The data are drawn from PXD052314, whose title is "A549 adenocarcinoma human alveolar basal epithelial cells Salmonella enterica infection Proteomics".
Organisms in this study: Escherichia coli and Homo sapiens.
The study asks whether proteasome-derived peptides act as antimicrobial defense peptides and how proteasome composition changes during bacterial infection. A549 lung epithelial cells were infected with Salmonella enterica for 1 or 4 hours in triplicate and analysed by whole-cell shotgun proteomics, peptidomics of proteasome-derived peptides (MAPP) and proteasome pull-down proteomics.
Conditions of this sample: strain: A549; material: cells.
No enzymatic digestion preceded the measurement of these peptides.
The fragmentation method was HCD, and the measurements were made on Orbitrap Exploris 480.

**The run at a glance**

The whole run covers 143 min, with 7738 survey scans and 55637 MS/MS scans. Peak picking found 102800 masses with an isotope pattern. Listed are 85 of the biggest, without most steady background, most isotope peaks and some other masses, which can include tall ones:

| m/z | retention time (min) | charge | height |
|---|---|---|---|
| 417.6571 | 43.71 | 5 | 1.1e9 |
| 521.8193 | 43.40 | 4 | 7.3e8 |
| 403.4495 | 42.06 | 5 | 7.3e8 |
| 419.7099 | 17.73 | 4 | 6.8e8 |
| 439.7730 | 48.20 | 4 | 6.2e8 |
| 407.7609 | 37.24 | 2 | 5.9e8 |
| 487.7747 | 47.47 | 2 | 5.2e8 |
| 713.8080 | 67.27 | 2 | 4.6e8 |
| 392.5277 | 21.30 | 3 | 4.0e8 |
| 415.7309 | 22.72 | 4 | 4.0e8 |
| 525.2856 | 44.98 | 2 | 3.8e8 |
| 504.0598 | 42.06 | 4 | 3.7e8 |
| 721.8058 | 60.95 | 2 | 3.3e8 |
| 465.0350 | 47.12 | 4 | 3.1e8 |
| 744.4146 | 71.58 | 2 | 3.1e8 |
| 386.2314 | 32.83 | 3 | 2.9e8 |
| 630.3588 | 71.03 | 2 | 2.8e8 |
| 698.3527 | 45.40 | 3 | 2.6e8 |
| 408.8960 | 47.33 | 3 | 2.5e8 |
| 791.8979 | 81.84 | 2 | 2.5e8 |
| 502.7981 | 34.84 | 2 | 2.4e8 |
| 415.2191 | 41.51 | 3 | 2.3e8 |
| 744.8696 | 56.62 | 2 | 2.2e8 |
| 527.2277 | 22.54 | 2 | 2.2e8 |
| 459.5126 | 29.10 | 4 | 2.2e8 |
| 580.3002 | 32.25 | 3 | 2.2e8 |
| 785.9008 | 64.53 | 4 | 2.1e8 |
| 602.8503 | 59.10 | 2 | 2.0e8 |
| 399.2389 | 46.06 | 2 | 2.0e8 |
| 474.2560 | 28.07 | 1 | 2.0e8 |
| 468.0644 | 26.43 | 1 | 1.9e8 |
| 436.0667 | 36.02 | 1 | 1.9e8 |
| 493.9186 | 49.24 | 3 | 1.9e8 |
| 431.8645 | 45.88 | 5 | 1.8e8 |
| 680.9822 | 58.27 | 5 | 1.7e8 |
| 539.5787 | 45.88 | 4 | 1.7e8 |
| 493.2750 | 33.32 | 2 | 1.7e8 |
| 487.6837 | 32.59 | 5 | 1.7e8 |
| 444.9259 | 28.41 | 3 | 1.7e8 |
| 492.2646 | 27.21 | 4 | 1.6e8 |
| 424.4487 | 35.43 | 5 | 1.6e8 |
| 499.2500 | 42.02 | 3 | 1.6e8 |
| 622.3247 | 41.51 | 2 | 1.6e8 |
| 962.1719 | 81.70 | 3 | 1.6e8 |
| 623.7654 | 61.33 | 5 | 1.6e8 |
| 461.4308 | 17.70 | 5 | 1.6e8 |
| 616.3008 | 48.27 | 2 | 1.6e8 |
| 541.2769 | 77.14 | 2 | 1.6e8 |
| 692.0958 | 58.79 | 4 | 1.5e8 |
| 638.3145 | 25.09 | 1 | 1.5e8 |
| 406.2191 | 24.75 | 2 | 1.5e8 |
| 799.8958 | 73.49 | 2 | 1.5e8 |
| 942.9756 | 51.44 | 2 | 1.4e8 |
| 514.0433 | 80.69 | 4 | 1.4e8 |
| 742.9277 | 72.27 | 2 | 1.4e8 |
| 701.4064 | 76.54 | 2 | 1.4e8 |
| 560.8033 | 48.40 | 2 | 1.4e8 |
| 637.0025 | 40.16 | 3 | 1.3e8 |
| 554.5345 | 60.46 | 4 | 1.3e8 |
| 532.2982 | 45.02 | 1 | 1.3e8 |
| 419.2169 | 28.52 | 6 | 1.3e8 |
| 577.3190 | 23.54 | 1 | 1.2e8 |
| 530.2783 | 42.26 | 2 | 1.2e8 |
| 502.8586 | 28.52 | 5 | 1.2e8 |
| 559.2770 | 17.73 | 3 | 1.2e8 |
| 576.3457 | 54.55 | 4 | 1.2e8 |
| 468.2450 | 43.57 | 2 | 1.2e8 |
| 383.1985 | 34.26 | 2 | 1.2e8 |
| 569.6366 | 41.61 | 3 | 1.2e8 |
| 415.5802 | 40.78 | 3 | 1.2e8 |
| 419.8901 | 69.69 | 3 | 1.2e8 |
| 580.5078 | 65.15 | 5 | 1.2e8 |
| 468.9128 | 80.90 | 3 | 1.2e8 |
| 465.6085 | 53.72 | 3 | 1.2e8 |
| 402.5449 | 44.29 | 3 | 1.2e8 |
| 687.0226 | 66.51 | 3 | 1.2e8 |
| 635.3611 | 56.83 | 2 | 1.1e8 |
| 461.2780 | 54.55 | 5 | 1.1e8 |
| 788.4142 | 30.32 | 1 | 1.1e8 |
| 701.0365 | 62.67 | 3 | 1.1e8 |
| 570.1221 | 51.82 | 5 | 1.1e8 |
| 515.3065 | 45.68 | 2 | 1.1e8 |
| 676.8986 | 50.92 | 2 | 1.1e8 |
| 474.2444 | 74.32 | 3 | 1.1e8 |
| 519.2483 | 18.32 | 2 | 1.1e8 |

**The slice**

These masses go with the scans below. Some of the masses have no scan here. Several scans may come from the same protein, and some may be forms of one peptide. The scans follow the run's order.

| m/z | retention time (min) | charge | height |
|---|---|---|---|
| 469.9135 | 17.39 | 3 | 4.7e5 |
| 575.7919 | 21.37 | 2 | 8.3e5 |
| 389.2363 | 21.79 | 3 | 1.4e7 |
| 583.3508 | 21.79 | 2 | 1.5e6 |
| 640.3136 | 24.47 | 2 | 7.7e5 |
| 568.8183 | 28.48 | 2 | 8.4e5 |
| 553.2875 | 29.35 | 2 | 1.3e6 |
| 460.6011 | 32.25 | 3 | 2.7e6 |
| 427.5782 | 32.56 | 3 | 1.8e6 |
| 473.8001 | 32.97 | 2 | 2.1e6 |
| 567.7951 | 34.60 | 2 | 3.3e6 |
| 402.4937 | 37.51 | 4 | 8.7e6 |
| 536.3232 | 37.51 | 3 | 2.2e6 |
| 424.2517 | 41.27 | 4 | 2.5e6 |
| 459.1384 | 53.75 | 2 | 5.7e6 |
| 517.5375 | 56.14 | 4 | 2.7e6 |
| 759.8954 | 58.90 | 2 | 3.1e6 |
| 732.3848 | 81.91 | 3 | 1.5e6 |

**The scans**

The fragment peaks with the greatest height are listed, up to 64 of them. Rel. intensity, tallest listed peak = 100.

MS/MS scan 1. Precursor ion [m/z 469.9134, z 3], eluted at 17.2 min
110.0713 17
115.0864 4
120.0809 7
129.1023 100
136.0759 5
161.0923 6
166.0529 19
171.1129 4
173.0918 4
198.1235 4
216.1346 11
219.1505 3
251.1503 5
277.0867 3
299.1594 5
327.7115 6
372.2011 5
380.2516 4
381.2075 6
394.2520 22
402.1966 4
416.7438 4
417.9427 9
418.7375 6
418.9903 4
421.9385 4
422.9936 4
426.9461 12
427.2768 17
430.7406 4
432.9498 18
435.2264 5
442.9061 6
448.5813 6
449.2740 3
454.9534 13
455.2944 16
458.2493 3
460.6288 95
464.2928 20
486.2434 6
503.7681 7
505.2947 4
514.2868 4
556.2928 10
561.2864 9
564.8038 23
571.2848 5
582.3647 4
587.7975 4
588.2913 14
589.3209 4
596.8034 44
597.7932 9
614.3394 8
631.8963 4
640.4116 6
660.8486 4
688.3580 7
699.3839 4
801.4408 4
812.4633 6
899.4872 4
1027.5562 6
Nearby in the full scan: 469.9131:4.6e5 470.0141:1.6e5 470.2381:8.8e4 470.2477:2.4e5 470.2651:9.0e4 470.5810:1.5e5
Fragment assignments: y10^2 = 596.8034, y10-CH4SO^2 = 564.8038, y1 = 166.0529, y10-NH3^2 = 588.2913, b2 = 216.1346, y9^2 = 561.2864, y8^2 = 503.7681, y6-NH3^2 = 381.2075, parent-CH4SO^3 = 448.5813, y10-H2O^2 = 587.7975, b4 = 402.1966, b9-H2O^2 = 505.2947, y11^2 = 660.8486, b2-H2O = 198.1235, y2-NH3 = 277.0867
Candidate: SKADVERKLSQM(+15.99)
Est. probability: 90%
Also possible: none
Protein: 26S proteasome non-ATPase regulatory subunit 11 (PSMD11, O00231)

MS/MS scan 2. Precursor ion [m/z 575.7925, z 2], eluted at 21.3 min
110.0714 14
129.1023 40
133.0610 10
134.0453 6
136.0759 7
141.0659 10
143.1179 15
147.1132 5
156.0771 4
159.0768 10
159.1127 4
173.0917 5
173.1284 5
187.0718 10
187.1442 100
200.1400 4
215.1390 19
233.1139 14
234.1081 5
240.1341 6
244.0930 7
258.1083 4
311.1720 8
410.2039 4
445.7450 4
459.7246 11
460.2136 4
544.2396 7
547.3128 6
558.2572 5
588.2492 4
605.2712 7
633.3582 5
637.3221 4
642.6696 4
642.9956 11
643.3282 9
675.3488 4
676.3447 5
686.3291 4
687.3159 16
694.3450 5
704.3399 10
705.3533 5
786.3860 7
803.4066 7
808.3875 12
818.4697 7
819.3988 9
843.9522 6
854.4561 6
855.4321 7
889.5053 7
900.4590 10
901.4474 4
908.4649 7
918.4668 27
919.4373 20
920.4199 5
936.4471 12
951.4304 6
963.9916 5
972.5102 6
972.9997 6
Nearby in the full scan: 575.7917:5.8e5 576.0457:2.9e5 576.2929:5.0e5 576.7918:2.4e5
Fragment assignments: a2 = 187.1442, b8 = 918.4668, b2 = 215.1390, y2 = 233.1139, y7 = 808.3875, y8 = 936.4471, y8-H2O^2 = 459.7246, b8-H2O = 900.4590, b7 = 819.3988, y1 = 134.0453, y5 = 547.3128, y6 = 694.3450, b7^2 = 410.2039, b8-NH3 = 901.4474, y8-NH3^2 = 460.2136
Candidate: TIQNM(+15.99)SKVVD
Est. probability: 99%
Also possible: none
Protein: 26S proteasome non-ATPase regulatory subunit 11 (PSMD11, O00231)

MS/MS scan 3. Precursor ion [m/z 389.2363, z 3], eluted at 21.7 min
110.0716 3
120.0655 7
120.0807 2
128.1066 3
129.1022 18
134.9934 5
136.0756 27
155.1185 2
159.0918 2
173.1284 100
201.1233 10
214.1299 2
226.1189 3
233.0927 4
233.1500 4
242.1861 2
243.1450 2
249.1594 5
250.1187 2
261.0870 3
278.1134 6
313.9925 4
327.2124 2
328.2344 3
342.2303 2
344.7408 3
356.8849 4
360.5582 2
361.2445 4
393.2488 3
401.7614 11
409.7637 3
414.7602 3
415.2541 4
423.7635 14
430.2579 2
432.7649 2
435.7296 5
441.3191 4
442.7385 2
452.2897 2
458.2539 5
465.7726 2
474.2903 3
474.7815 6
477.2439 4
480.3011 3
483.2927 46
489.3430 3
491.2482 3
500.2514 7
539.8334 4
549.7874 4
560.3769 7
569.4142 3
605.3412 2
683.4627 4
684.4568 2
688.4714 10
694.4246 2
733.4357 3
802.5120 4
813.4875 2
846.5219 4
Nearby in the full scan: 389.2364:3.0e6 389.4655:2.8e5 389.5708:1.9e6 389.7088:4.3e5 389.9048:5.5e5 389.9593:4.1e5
Fragment assignments: a2 = 173.1284, y8^2 = 483.2927, immonium Y = 136.0756, y7^2 = 401.7614, b2 = 201.1233, y6 = 688.4714, y1 = 120.0655, y5 = 560.3769, internal YN = 278.1134, y8-NH3^2 = 474.7815, y3 = 361.2445, y9^2 = 539.8334, y7 = 802.5120, y2 = 233.1500, internal AKKL = 441.3191, internal YNKA = 477.2439, y8-H2O^2 = 474.2903, y7-NH3^2 = 393.2488, y6^2 = 344.7408, y4 = 489.3430, internal KAK = 328.2344, internal YN-CO = 250.1187, internal NK = 243.1450, internal KL = 242.1861
Candidate: SLYNKAKKLT
Est. probability: 99%
Also possible: none
Protein: 26S proteasome non-ATPase regulatory subunit 11 (PSMD11, O00231)

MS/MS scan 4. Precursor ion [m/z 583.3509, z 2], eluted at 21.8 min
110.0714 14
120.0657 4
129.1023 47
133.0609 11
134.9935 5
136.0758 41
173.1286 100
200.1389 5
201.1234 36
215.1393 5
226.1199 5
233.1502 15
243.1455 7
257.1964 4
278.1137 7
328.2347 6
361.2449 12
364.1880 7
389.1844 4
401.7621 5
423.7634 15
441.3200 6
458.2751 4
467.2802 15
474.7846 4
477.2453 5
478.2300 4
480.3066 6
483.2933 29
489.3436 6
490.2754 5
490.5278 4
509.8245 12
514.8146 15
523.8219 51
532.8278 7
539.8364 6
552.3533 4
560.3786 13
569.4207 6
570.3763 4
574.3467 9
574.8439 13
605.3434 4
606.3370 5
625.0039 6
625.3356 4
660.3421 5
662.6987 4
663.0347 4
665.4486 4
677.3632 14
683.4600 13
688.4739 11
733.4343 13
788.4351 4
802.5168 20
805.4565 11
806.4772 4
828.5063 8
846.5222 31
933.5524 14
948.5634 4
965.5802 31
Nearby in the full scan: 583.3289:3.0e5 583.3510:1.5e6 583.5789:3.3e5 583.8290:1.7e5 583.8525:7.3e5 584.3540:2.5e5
The same neutral mass as scan 3, at another charge and at about the same time. The peaks in common include that scan's y3, y4, y5, y6, y7, y7^2, y8^2 and y9^2.
Fragment assignments: a2 = 173.1286, b9^2 = 523.8219, immonium Y = 136.0758, b2 = 201.1234, y8 = 965.5802, y8^2 = 483.2933, y7 = 802.5168, b8^2 = 467.2802, b9-H2O^2 = 514.8146, y2 = 233.1502, b8 = 933.5524, b6 = 677.3632, parent-NH3^2 = 574.8439, y5 = 560.3786, y3 = 361.2449, y6 = 688.4739, b7 = 805.4565, parent-H2O^2 = 574.3467, internal NK = 243.1455, internal YN = 278.1137, b3 = 364.1880, internal KAK = 328.2347, internal AKKL = 441.3200, y4 = 489.3436, y9^2 = 539.8364, internal YNKA = 477.2453, internal KA = 200.1389, b6-NH3 = 660.3421, y2-H2O = 215.1393, y7^2 = 401.7621, b4 = 478.2300, y8-NH3^2 = 474.7846, b7-NH3 = 788.4351, b8-H2O^2 = 458.2751, internal KK = 257.1964, y1 = 120.0657
Candidate: SLYNKAKKLT
Est. probability: 99%
Also possible: none
Protein: 26S proteasome non-ATPase regulatory subunit 11 (PSMD11, O00231)

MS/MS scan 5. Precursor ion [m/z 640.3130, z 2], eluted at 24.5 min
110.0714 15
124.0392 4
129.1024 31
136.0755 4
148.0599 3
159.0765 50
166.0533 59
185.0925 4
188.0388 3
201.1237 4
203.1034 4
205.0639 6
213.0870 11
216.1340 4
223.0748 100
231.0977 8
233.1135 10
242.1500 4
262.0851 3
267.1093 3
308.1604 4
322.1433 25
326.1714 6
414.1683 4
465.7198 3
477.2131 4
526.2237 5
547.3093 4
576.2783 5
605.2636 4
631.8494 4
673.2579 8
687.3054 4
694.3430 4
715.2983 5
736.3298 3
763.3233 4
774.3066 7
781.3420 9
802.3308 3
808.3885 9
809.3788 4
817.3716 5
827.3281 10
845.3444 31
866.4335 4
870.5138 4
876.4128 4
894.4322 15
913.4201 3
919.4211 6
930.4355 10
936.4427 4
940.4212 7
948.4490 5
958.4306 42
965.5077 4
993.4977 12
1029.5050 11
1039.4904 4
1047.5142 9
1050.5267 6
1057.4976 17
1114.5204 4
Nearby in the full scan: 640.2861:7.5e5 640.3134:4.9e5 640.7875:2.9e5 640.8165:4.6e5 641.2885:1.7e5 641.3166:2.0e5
Against scan 2, this peptide measures about 129.04 Da heavier. Shared peaks include scan 2's y2, y5, y6, y7 and y8. Moved by the same mass: that scan's b7 to 948.4490 (b8 here), b8 to 1047.5142 (b9 here).
Fragment assignments: b9-H2O = 1029.5050, b2-H2O = 213.0870, b8-H2O = 930.4355, y2 = 233.1135, b9 = 1047.5142, y7 = 808.3885, b2 = 231.0977, y8-NH3 = 919.4211, b3-H2O = 326.1714, b8 = 948.4490, y8 = 936.4427, a2 = 203.1034, y5 = 547.3093, y6 = 694.3430, b8-H2O^2 = 465.7198
Candidate: ETIQNM(+15.99)SKVVD
Est. probability: 99%
Also possible: none
Protein: 26S proteasome non-ATPase regulatory subunit 11 (PSMD11, O00231)

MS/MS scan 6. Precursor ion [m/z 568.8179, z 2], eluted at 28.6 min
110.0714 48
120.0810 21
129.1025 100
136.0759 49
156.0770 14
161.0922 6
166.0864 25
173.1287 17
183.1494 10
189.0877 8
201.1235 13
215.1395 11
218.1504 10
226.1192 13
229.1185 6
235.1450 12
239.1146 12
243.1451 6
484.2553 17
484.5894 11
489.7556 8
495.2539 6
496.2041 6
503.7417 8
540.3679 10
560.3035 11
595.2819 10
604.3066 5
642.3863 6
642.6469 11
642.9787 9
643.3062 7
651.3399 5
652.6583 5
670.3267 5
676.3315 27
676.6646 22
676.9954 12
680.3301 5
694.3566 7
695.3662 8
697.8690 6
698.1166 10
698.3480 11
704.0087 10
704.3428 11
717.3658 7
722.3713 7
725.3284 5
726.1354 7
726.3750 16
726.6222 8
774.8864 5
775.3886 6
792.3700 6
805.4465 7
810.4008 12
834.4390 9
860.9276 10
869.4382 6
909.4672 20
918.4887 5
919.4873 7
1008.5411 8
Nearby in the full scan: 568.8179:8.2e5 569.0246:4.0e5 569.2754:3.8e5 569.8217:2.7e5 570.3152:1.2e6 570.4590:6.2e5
Fragment assignments: immonium Y = 136.0759, y8 = 909.4672, y2-NH3 = 201.1235, y7 = 810.4008, parent-NH3^2 = 560.3035, y2 = 218.1504, y6 = 695.3662, y9 = 1008.5411, b8 = 919.4873, b7 = 805.4465, y4 = 495.2539, b6 = 642.3863
Candidate: KVVDSLYNKA
Est. probability: 99%
Also possible: none
Protein: 26S proteasome non-ATPase regulatory subunit 11 (PSMD11, O00231)

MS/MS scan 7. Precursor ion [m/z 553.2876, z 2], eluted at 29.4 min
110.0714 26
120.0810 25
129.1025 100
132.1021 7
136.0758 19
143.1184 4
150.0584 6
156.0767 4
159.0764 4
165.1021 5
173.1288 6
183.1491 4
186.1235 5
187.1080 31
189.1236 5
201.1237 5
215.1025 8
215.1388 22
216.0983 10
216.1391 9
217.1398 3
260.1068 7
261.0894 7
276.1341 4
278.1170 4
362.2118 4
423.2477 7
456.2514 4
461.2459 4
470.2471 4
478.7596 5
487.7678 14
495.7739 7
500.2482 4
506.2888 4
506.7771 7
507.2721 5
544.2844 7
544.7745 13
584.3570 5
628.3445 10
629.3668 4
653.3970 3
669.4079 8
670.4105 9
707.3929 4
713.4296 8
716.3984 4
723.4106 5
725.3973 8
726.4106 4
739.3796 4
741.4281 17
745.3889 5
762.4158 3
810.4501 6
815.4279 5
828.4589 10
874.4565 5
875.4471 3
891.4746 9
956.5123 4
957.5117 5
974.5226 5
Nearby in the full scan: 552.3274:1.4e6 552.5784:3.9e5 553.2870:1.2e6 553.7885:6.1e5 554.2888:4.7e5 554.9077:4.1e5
Fragment assignments: a2 = 187.1080, b6 = 741.4281, parent-NH3^2 = 544.7745, b5 = 628.3445, b7 = 828.4589, y7 = 891.4746, b2 = 215.1025, a6 = 713.4296, y2-NH3 = 261.0894, parent-H2O^2 = 544.2844, y8^2 = 495.7739, y2-H2O = 260.1068, y1 = 150.0584, b7-H2O = 810.4501, y6-NH3 = 745.3889, b8^2 = 478.7596, b6-H2O = 723.4106, b8 13C = 957.5117, y7-NH3 = 874.4565, b8 = 956.5123, b4 = 500.2482, b8-NH3^2 = 470.2471, b6-H2O^2 = 362.2118, y2 = 278.1170, y6 = 762.4158
Candidate: DVERKLSQM
Est. probability: 99%
Also possible: none
Protein: 26S proteasome non-ATPase regulatory subunit 11 (PSMD11, O00231)

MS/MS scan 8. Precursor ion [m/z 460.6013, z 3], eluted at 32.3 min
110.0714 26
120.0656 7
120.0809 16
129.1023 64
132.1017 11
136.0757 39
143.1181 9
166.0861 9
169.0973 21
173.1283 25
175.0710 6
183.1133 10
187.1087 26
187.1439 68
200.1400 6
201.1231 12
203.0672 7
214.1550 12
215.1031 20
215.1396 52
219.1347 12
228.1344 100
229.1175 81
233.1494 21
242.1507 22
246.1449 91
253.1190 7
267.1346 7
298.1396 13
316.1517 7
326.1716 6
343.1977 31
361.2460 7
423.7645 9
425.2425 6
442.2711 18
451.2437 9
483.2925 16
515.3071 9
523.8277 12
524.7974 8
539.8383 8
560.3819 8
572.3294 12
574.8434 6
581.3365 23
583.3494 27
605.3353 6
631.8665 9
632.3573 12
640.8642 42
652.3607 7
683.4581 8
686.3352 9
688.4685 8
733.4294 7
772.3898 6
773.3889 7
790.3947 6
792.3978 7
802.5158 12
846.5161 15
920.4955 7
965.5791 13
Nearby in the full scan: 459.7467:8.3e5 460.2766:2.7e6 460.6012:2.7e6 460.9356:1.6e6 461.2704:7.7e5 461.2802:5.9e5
Compared with scan 4, the neutral mass is about 214.09 Da heavier. The peaks in common include scan 4's y2, y3, y5, y6, y7, y8, y8^2 and y9^2.
Fragment assignments: y2-H2O = 215.1396, y11^2 = 640.8642, immonium Y = 136.0757, y10^2 = 583.3494, a2 = 187.1087, y2 = 233.1494, b2 = 215.1031, y8^2 = 483.2925, y8 = 965.5791, internal DSL-H2O = 298.1396, y7 = 802.5158, y11-NH3^2 = 632.3573, y6 = 688.4685, y5 = 560.3819, y9^2 = 539.8383, y3 = 361.2460, internal DSL = 316.1517, y1 = 120.0656, y10-NH3^2 = 574.8434
Candidate: VDSLYNKAKKLT
Est. probability: 99%
Also possible: none
Protein: 26S proteasome non-ATPase regulatory subunit 11 (PSMD11, O00231)

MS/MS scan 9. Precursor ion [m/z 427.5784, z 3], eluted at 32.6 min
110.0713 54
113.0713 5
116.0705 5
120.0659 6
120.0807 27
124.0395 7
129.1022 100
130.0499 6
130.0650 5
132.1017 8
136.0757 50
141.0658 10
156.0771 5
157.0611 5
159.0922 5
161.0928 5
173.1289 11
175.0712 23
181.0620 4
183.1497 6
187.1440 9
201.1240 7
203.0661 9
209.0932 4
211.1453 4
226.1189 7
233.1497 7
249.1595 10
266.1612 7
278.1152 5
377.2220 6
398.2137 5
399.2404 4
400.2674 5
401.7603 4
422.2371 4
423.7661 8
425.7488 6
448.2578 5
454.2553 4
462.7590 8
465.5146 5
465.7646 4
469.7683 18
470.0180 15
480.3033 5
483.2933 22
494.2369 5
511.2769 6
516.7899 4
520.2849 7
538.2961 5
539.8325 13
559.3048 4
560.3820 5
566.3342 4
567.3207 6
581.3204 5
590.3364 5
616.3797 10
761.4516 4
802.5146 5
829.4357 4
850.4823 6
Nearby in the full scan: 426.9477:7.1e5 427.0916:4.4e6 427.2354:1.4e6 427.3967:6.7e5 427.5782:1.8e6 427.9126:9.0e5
Relative to scan 8, the neutral mass is about 99.07 Da lighter. Recurring here: that scan's y1, y2, y5, y7, y8^2 and y9^2.
Fragment assignments: immonium Y = 136.0757, a2 = 175.0712, y8^2 = 483.2933, y9^2 = 539.8325, b2 = 203.0661, y2 = 233.1497, y1 = 120.0659, y7 = 802.5146, y5 = 560.3820, y7^2 = 401.7603
Candidate: DSLYNKAKKLT
Est. probability: 99%
Also possible: none
Protein: 26S proteasome non-ATPase regulatory subunit 11 (PSMD11, O00231)

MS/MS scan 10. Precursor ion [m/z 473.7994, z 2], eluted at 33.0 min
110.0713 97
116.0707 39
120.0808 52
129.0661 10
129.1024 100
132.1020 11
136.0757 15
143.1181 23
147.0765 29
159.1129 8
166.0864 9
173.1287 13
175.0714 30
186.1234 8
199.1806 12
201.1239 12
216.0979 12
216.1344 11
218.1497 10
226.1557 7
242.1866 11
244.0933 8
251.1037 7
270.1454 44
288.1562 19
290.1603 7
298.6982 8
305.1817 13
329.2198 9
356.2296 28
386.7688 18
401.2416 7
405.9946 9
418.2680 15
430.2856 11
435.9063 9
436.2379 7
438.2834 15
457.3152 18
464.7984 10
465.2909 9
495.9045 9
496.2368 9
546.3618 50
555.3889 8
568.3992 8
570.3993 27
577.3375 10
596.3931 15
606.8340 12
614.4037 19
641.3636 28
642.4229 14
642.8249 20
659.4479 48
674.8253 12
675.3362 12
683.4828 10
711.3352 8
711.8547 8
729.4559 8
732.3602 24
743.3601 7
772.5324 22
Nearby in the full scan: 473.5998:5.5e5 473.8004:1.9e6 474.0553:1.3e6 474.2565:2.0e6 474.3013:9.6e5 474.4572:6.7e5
Fragment assignments: y5 = 546.3618, y6 = 659.4479, b3-H2O = 270.1454, b2 = 175.0714, a2 = 147.0765, b7-H2O^2 = 356.2296, y7 = 772.5324, b3 = 288.1562, internal KLSK = 457.3152, y7^2 = 386.7688, y4 = 418.2680, b6 = 642.4229, y3 = 305.1817, y2-NH3 = 201.1239, y8^2 = 430.2856, y2 = 218.1497, parent-H2O^2 = 464.7984, internal KLS = 329.2198, parent-NH3^2 = 465.2909, b7 = 729.4559, b4 = 401.2416
Candidate: SSLIKLSKA
Est. probability: 99%
Also possible: none
Protein: 26S proteasome non-ATPase regulatory subunit 11 (PSMD11, O00231)

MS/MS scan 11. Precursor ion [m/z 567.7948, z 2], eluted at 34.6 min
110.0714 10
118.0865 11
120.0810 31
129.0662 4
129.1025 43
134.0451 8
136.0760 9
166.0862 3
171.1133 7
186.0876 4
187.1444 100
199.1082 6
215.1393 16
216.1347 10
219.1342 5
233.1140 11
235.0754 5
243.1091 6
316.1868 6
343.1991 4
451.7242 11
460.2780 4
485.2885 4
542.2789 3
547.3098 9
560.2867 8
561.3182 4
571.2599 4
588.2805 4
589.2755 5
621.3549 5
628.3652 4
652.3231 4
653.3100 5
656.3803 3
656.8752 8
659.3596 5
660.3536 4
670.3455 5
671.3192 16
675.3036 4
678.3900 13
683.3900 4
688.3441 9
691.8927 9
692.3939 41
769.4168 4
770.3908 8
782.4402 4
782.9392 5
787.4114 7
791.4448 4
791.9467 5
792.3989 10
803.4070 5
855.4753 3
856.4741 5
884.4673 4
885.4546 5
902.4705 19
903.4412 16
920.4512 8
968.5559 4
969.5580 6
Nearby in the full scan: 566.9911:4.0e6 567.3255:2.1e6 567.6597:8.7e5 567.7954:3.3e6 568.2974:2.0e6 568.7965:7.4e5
Relative to scan 2, this peptide measures about 16.00 Da lighter. Shared peaks include scan 2's b2, y1, y2 and y5. Moved by the same mass: that scan's b7 to 803.4070, b8 to 902.4705, y7 to 792.3989, y8 to 920.4512.
Fragment assignments: a2 = 187.1444, b8 = 902.4705, b2 = 215.1393, y8-H2O^2 = 451.7242, y2 = 233.1140, y7 = 792.3989, y5 = 547.3098, y8 = 920.4512, a5 = 560.2867, y1 = 134.0451, b7 = 803.4070, b8-NH3 = 885.4546, b8-H2O = 884.4673, y4 = 460.2780, b5 = 588.2805, b3 = 343.1991, b5-NH3 = 571.2599
Candidate: TIQNMSKVVD
Est. probability: 99%
Also possible: none
Protein: 26S proteasome non-ATPase regulatory subunit 11 (PSMD11, O00231)

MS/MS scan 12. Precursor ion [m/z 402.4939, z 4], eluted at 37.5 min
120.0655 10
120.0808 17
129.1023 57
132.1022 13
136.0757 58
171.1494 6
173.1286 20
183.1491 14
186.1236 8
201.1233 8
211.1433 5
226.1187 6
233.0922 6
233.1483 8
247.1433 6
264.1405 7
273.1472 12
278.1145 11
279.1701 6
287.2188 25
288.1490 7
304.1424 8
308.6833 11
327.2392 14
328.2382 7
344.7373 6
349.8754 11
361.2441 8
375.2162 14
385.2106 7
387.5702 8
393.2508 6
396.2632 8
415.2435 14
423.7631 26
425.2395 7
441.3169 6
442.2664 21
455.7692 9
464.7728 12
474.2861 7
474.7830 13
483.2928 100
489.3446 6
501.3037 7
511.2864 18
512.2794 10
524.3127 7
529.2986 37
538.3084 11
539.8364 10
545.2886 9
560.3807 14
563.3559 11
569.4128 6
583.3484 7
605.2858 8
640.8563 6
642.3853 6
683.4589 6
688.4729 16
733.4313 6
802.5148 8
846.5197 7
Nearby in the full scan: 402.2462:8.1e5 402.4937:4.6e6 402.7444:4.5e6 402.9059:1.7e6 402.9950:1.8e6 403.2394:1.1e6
Compared with scan 8, this peptide measures about 227.16 Da heavier. The peaks in common include that scan's y3, y5, y6, y7, y8^2, y9^2, y10^2 and y11^2. Moved by the same mass: scan 8's b2 to 442.2664 (b4 here).
Fragment assignments: y8^2 = 483.2928, immonium Y = 136.0757, b5 = 529.2986, b4 = 442.2664, internal SL-CO = 173.1286, b5-H2O = 511.2864, y6 = 688.4729, y5 = 560.3807, b3 = 327.2392, y8-NH3^2 = 474.7830, internal YN = 278.1145, b5-NH3 = 512.2794, y1 = 120.0655, y9^2 = 539.8364, internal SL = 201.1233, y3 = 361.2441, y7 = 802.5148, y2 = 233.1483, b4-NH3 = 425.2395, a5 = 501.3037, y8-H2O^2 = 474.2861, y10^2 = 583.3484, y4 = 489.3446, y7-NH3^2 = 393.2508, internal AKKL = 441.3169, y11^2 = 640.8563, y6^2 = 344.7373, b6 = 642.3853, b2-NH3 = 211.1433
Candidate: KVVDSLYNKAKKLT
Est. probability: 99%
Also possible: none
Protein: 26S proteasome non-ATPase regulatory subunit 11 (PSMD11, O00231)

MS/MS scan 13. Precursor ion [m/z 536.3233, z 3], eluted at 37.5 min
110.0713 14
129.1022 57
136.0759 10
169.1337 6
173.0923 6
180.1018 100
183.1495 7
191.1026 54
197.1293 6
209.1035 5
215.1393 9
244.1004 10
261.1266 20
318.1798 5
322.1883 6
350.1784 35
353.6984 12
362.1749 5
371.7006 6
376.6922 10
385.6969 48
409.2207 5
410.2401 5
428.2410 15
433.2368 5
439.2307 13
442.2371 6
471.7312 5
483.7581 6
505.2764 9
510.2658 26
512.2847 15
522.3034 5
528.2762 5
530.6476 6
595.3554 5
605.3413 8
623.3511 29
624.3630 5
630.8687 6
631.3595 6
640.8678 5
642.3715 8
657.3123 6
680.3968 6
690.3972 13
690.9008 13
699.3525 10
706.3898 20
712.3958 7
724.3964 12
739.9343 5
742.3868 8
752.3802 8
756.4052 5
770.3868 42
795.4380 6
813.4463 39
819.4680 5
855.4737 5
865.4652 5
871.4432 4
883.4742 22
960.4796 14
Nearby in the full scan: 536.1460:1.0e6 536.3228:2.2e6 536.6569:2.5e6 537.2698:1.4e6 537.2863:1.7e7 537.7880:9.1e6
Fragment assignments: y12^2 13C = 690.9008, y12^2 = 690.3972, immonium Y = 136.0759, y2-H2O = 215.1393, b6 = 642.3715, parent-NH3^3 = 530.6476, y13^2 = 739.9343, b6-H2O = 624.3630, y11^2 = 640.8678
Candidate: KVVDSLYNKAKKLT
Est. probability: 90%
Also possible: none
Protein: 26S proteasome non-ATPase regulatory subunit 11 (PSMD11, O00231)
Apparently also in the isolation window: LM(+15.99)TTVHAITA, charge 2, m/z 537.29; its peaks: y2 = 191.1026, b2 = 261.1266, b3 = 362.1749, y5 = 512.2847, b6 = 699.3525, y7 = 712.3958, b7 = 770.3868, y8 = 813.4463, b8 = 883.4742, y9 = 960.4796

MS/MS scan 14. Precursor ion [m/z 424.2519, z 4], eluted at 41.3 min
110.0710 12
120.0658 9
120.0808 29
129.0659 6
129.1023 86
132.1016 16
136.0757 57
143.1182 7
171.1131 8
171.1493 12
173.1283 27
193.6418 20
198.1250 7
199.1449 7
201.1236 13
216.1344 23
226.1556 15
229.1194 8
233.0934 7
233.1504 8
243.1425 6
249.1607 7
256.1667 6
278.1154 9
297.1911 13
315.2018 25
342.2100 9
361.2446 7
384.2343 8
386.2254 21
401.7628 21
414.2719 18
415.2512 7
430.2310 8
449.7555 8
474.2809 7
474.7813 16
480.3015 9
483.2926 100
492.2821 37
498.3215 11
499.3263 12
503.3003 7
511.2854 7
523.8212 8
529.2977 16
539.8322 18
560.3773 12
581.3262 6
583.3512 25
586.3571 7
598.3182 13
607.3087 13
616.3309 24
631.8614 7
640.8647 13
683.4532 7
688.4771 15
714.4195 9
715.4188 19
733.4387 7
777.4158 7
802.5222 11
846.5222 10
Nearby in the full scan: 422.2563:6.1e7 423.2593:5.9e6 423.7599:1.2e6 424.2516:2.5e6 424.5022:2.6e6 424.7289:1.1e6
Compared with scan 12, the neutral mass is about 87.03 Da heavier. Recurring here: scan 12's y3, y5, y6, y7, y8^2, y9^2, y10^2 and y11^2. Shifted by that mass: scan 12's b3 to 414.2719 (b4 here), b4 to 529.2977 (b5 here), b5 to 616.3309 (b6 here).
Fragment assignments: y8^2 = 483.2926, immonium Y = 136.0757, internal SL-CO = 173.1283, b3 = 315.2018, y10^2 = 583.3512, b6 = 616.3309, b2 = 216.1344, y7^2 = 401.7628, b4 = 414.2719, y9^2 = 539.8322, b5 = 529.2977, y8-NH3^2 = 474.7813, y6 = 688.4771, y11^2 = 640.8647, b6-H2O = 598.3182, internal SL = 201.1236, b3-H2O = 297.1911, y5 = 560.3773, internal VV-CO = 171.1493, y7 = 802.5222, internal YN = 278.1154, y1 = 120.0658, y2 = 233.1504, b2-H2O = 198.1250, y11-H2O^2 = 631.8614, internal VV = 199.1449, y3 = 361.2446, b5-H2O = 511.2854
Candidate: SKVVDSLYNKAKKLT
Est. probability: 99%
Also possible: none
Protein: 26S proteasome non-ATPase regulatory subunit 11 (PSMD11, O00231)

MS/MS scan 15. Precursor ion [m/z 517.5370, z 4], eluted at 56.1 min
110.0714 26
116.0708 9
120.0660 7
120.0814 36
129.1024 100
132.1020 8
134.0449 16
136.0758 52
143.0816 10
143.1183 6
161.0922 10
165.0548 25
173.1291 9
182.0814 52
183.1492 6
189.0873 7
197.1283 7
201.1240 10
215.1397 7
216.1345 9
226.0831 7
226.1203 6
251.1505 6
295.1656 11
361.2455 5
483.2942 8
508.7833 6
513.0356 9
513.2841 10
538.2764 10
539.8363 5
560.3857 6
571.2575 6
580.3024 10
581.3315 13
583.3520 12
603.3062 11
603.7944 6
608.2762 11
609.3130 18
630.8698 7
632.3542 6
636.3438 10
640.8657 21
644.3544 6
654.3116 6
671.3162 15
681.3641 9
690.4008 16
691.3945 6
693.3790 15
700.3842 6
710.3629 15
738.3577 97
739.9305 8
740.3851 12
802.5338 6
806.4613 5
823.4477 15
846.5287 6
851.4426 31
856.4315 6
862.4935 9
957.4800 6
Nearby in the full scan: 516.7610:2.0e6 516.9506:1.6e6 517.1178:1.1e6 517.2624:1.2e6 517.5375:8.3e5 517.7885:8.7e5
Compared with scan 14, this peptide measures about 373.14 Da heavier. Recurring here: scan 14's y1, y3, y8^2, y9^2, y10^2 and y11^2.
Fragment assignments: immonium Y = 136.0758, y11^2 = 640.8657, y12^2 = 690.4008, b6-NH3 = 671.3162, y10^2 = 583.3520, parent-NH3^4 = 513.2841, parent-H2O^4 = 513.0356, y8^2 = 483.2942, y13^2 = 739.9305, y1 = 120.0660, y2-H2O = 215.1397, b2-NH3 = 226.0831, y11-NH3^2 = 632.3542, y3 = 361.2455, y9^2 = 539.8363
Candidate: QNMSKVVDSLYNKAKKLT
Est. probability: 99%
Also possible: none
Protein: 26S proteasome non-ATPase regulatory subunit 11 (PSMD11, O00231)

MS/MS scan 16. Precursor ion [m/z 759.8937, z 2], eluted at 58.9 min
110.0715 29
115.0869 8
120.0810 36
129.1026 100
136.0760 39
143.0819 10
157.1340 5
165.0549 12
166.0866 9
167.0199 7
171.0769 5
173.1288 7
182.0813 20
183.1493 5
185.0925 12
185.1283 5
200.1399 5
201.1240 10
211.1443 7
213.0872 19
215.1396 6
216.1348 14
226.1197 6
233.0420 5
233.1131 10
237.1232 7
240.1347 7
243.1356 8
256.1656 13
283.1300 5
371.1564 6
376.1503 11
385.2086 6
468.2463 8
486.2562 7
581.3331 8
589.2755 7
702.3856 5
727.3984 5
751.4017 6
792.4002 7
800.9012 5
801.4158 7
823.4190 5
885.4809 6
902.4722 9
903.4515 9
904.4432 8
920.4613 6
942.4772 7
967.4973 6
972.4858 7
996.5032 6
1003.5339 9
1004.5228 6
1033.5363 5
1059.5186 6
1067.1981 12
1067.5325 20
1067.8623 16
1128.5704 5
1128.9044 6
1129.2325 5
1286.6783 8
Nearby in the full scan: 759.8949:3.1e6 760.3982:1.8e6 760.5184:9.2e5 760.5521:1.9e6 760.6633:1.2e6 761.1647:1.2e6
Compared with scan 11, this peptide measures about 384.20 Da heavier. Recurring here: that scan's y2 and y7. Moved by the same mass: that scan's b3 to 727.3984 (b7 here), b5 to 972.4858 (b9 here), b8 to 1286.6783 (b12 here).
Fragment assignments: b3 = 256.1656, b2 = 143.0819, y2 = 233.1131, b5-H2O = 468.2463, a2 = 115.0869, b6-H2O = 581.3331, b12 = 1286.6783, y7 = 792.4002, b5 = 486.2562, b9 = 972.4858, b4 = 385.2086, b10 = 1059.5186, b7 = 727.3984, y9 = 1033.5363
Candidate: AALETIQNMSKVVD
Est. probability: 99%
Also possible: none
Protein: 26S proteasome non-ATPase regulatory subunit 11 (PSMD11, O00231)

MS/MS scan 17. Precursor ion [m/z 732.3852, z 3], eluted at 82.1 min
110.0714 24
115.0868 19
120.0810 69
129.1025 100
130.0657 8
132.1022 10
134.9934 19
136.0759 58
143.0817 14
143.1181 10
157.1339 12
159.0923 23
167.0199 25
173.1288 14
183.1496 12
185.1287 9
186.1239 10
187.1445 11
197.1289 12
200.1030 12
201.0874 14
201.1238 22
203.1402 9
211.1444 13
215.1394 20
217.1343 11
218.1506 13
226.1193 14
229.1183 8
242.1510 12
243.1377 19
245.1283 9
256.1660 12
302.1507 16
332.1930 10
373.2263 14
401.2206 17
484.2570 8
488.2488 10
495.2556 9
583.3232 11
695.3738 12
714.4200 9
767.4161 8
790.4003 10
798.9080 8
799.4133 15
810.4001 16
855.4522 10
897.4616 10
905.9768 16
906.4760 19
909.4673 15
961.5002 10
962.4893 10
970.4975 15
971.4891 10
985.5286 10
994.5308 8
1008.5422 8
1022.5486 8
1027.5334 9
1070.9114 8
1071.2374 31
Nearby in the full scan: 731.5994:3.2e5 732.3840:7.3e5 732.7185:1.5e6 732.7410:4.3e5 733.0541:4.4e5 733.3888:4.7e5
Compared with scan 16, this peptide measures about 676.36 Da heavier. Shared peaks include scan 16's b2 and b3. Moved by the same mass: that scan's y2 to 909.4673 (y8 here).
Fragment assignments: immonium Y = 136.0759, y2-NH3 = 201.1238, y16^2 13C = 906.4760, a2 = 115.0868, y7 = 810.4001, y16^2 = 905.9768, y14^2 13C = 799.4133, y17^2 = 970.4975, y8 = 909.4673, b2 = 143.0817, y2 = 218.1506, y6 = 695.3738, b3 = 256.1660, y14-NH3^2 = 790.4003, y15^2 = 855.4522, y3 = 332.1930, y16-NH3^2 = 897.4616, y17-H2O^2 = 961.5002, y4 = 495.2556, y14^2 = 798.9080, y9 = 1008.5422
Candidate: AALETIQNMSKVVDSLYNKA
Est. probability: 99%
Also possible: none
Protein: 26S proteasome non-ATPase regulatory subunit 11 (PSMD11, O00231)

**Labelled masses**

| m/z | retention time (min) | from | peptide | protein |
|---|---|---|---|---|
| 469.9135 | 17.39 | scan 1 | SKADVERKLSQM(+15.99) | PSMD11 |
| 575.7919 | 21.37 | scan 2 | TIQNM(+15.99)SKVVD | PSMD11 |
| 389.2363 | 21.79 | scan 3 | SLYNKAKKLT | PSMD11 |
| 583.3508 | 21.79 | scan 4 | SLYNKAKKLT | PSMD11 |
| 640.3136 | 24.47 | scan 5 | ETIQNM(+15.99)SKVVD | PSMD11 |
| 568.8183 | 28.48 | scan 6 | KVVDSLYNKA | PSMD11 |
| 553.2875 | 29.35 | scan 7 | DVERKLSQM | PSMD11 |
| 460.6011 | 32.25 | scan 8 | VDSLYNKAKKLT | PSMD11 |
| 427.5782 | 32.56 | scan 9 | DSLYNKAKKLT | PSMD11 |
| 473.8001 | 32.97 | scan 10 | SSLIKLSKA | PSMD11 |
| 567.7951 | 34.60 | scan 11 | TIQNMSKVVD | PSMD11 |
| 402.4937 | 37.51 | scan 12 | KVVDSLYNKAKKLT | PSMD11 |
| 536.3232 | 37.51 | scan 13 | KVVDSLYNKAKKLT | PSMD11 |
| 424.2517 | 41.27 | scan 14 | SKVVDSLYNKAKKLT | PSMD11 |
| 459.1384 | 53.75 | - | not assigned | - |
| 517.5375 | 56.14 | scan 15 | QNMSKVVDSLYNKAKKLT | PSMD11 |
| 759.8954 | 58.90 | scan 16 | AALETIQNMSKVVD | PSMD11 |
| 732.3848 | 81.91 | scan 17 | AALETIQNMSKVVDSLYNKA | PSMD11 |

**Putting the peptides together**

- Scans 1, 2, 3, 4, 5, 6, 7, 8, 9, 10, 11, 12, 13, 14, 15, 16 and 17: 14 peptides of 26S proteasome non-ATPase regulatory subunit 11 (PSMD11, O00231). These scans cover residues 351-368 and 399-422 of its 422 residues.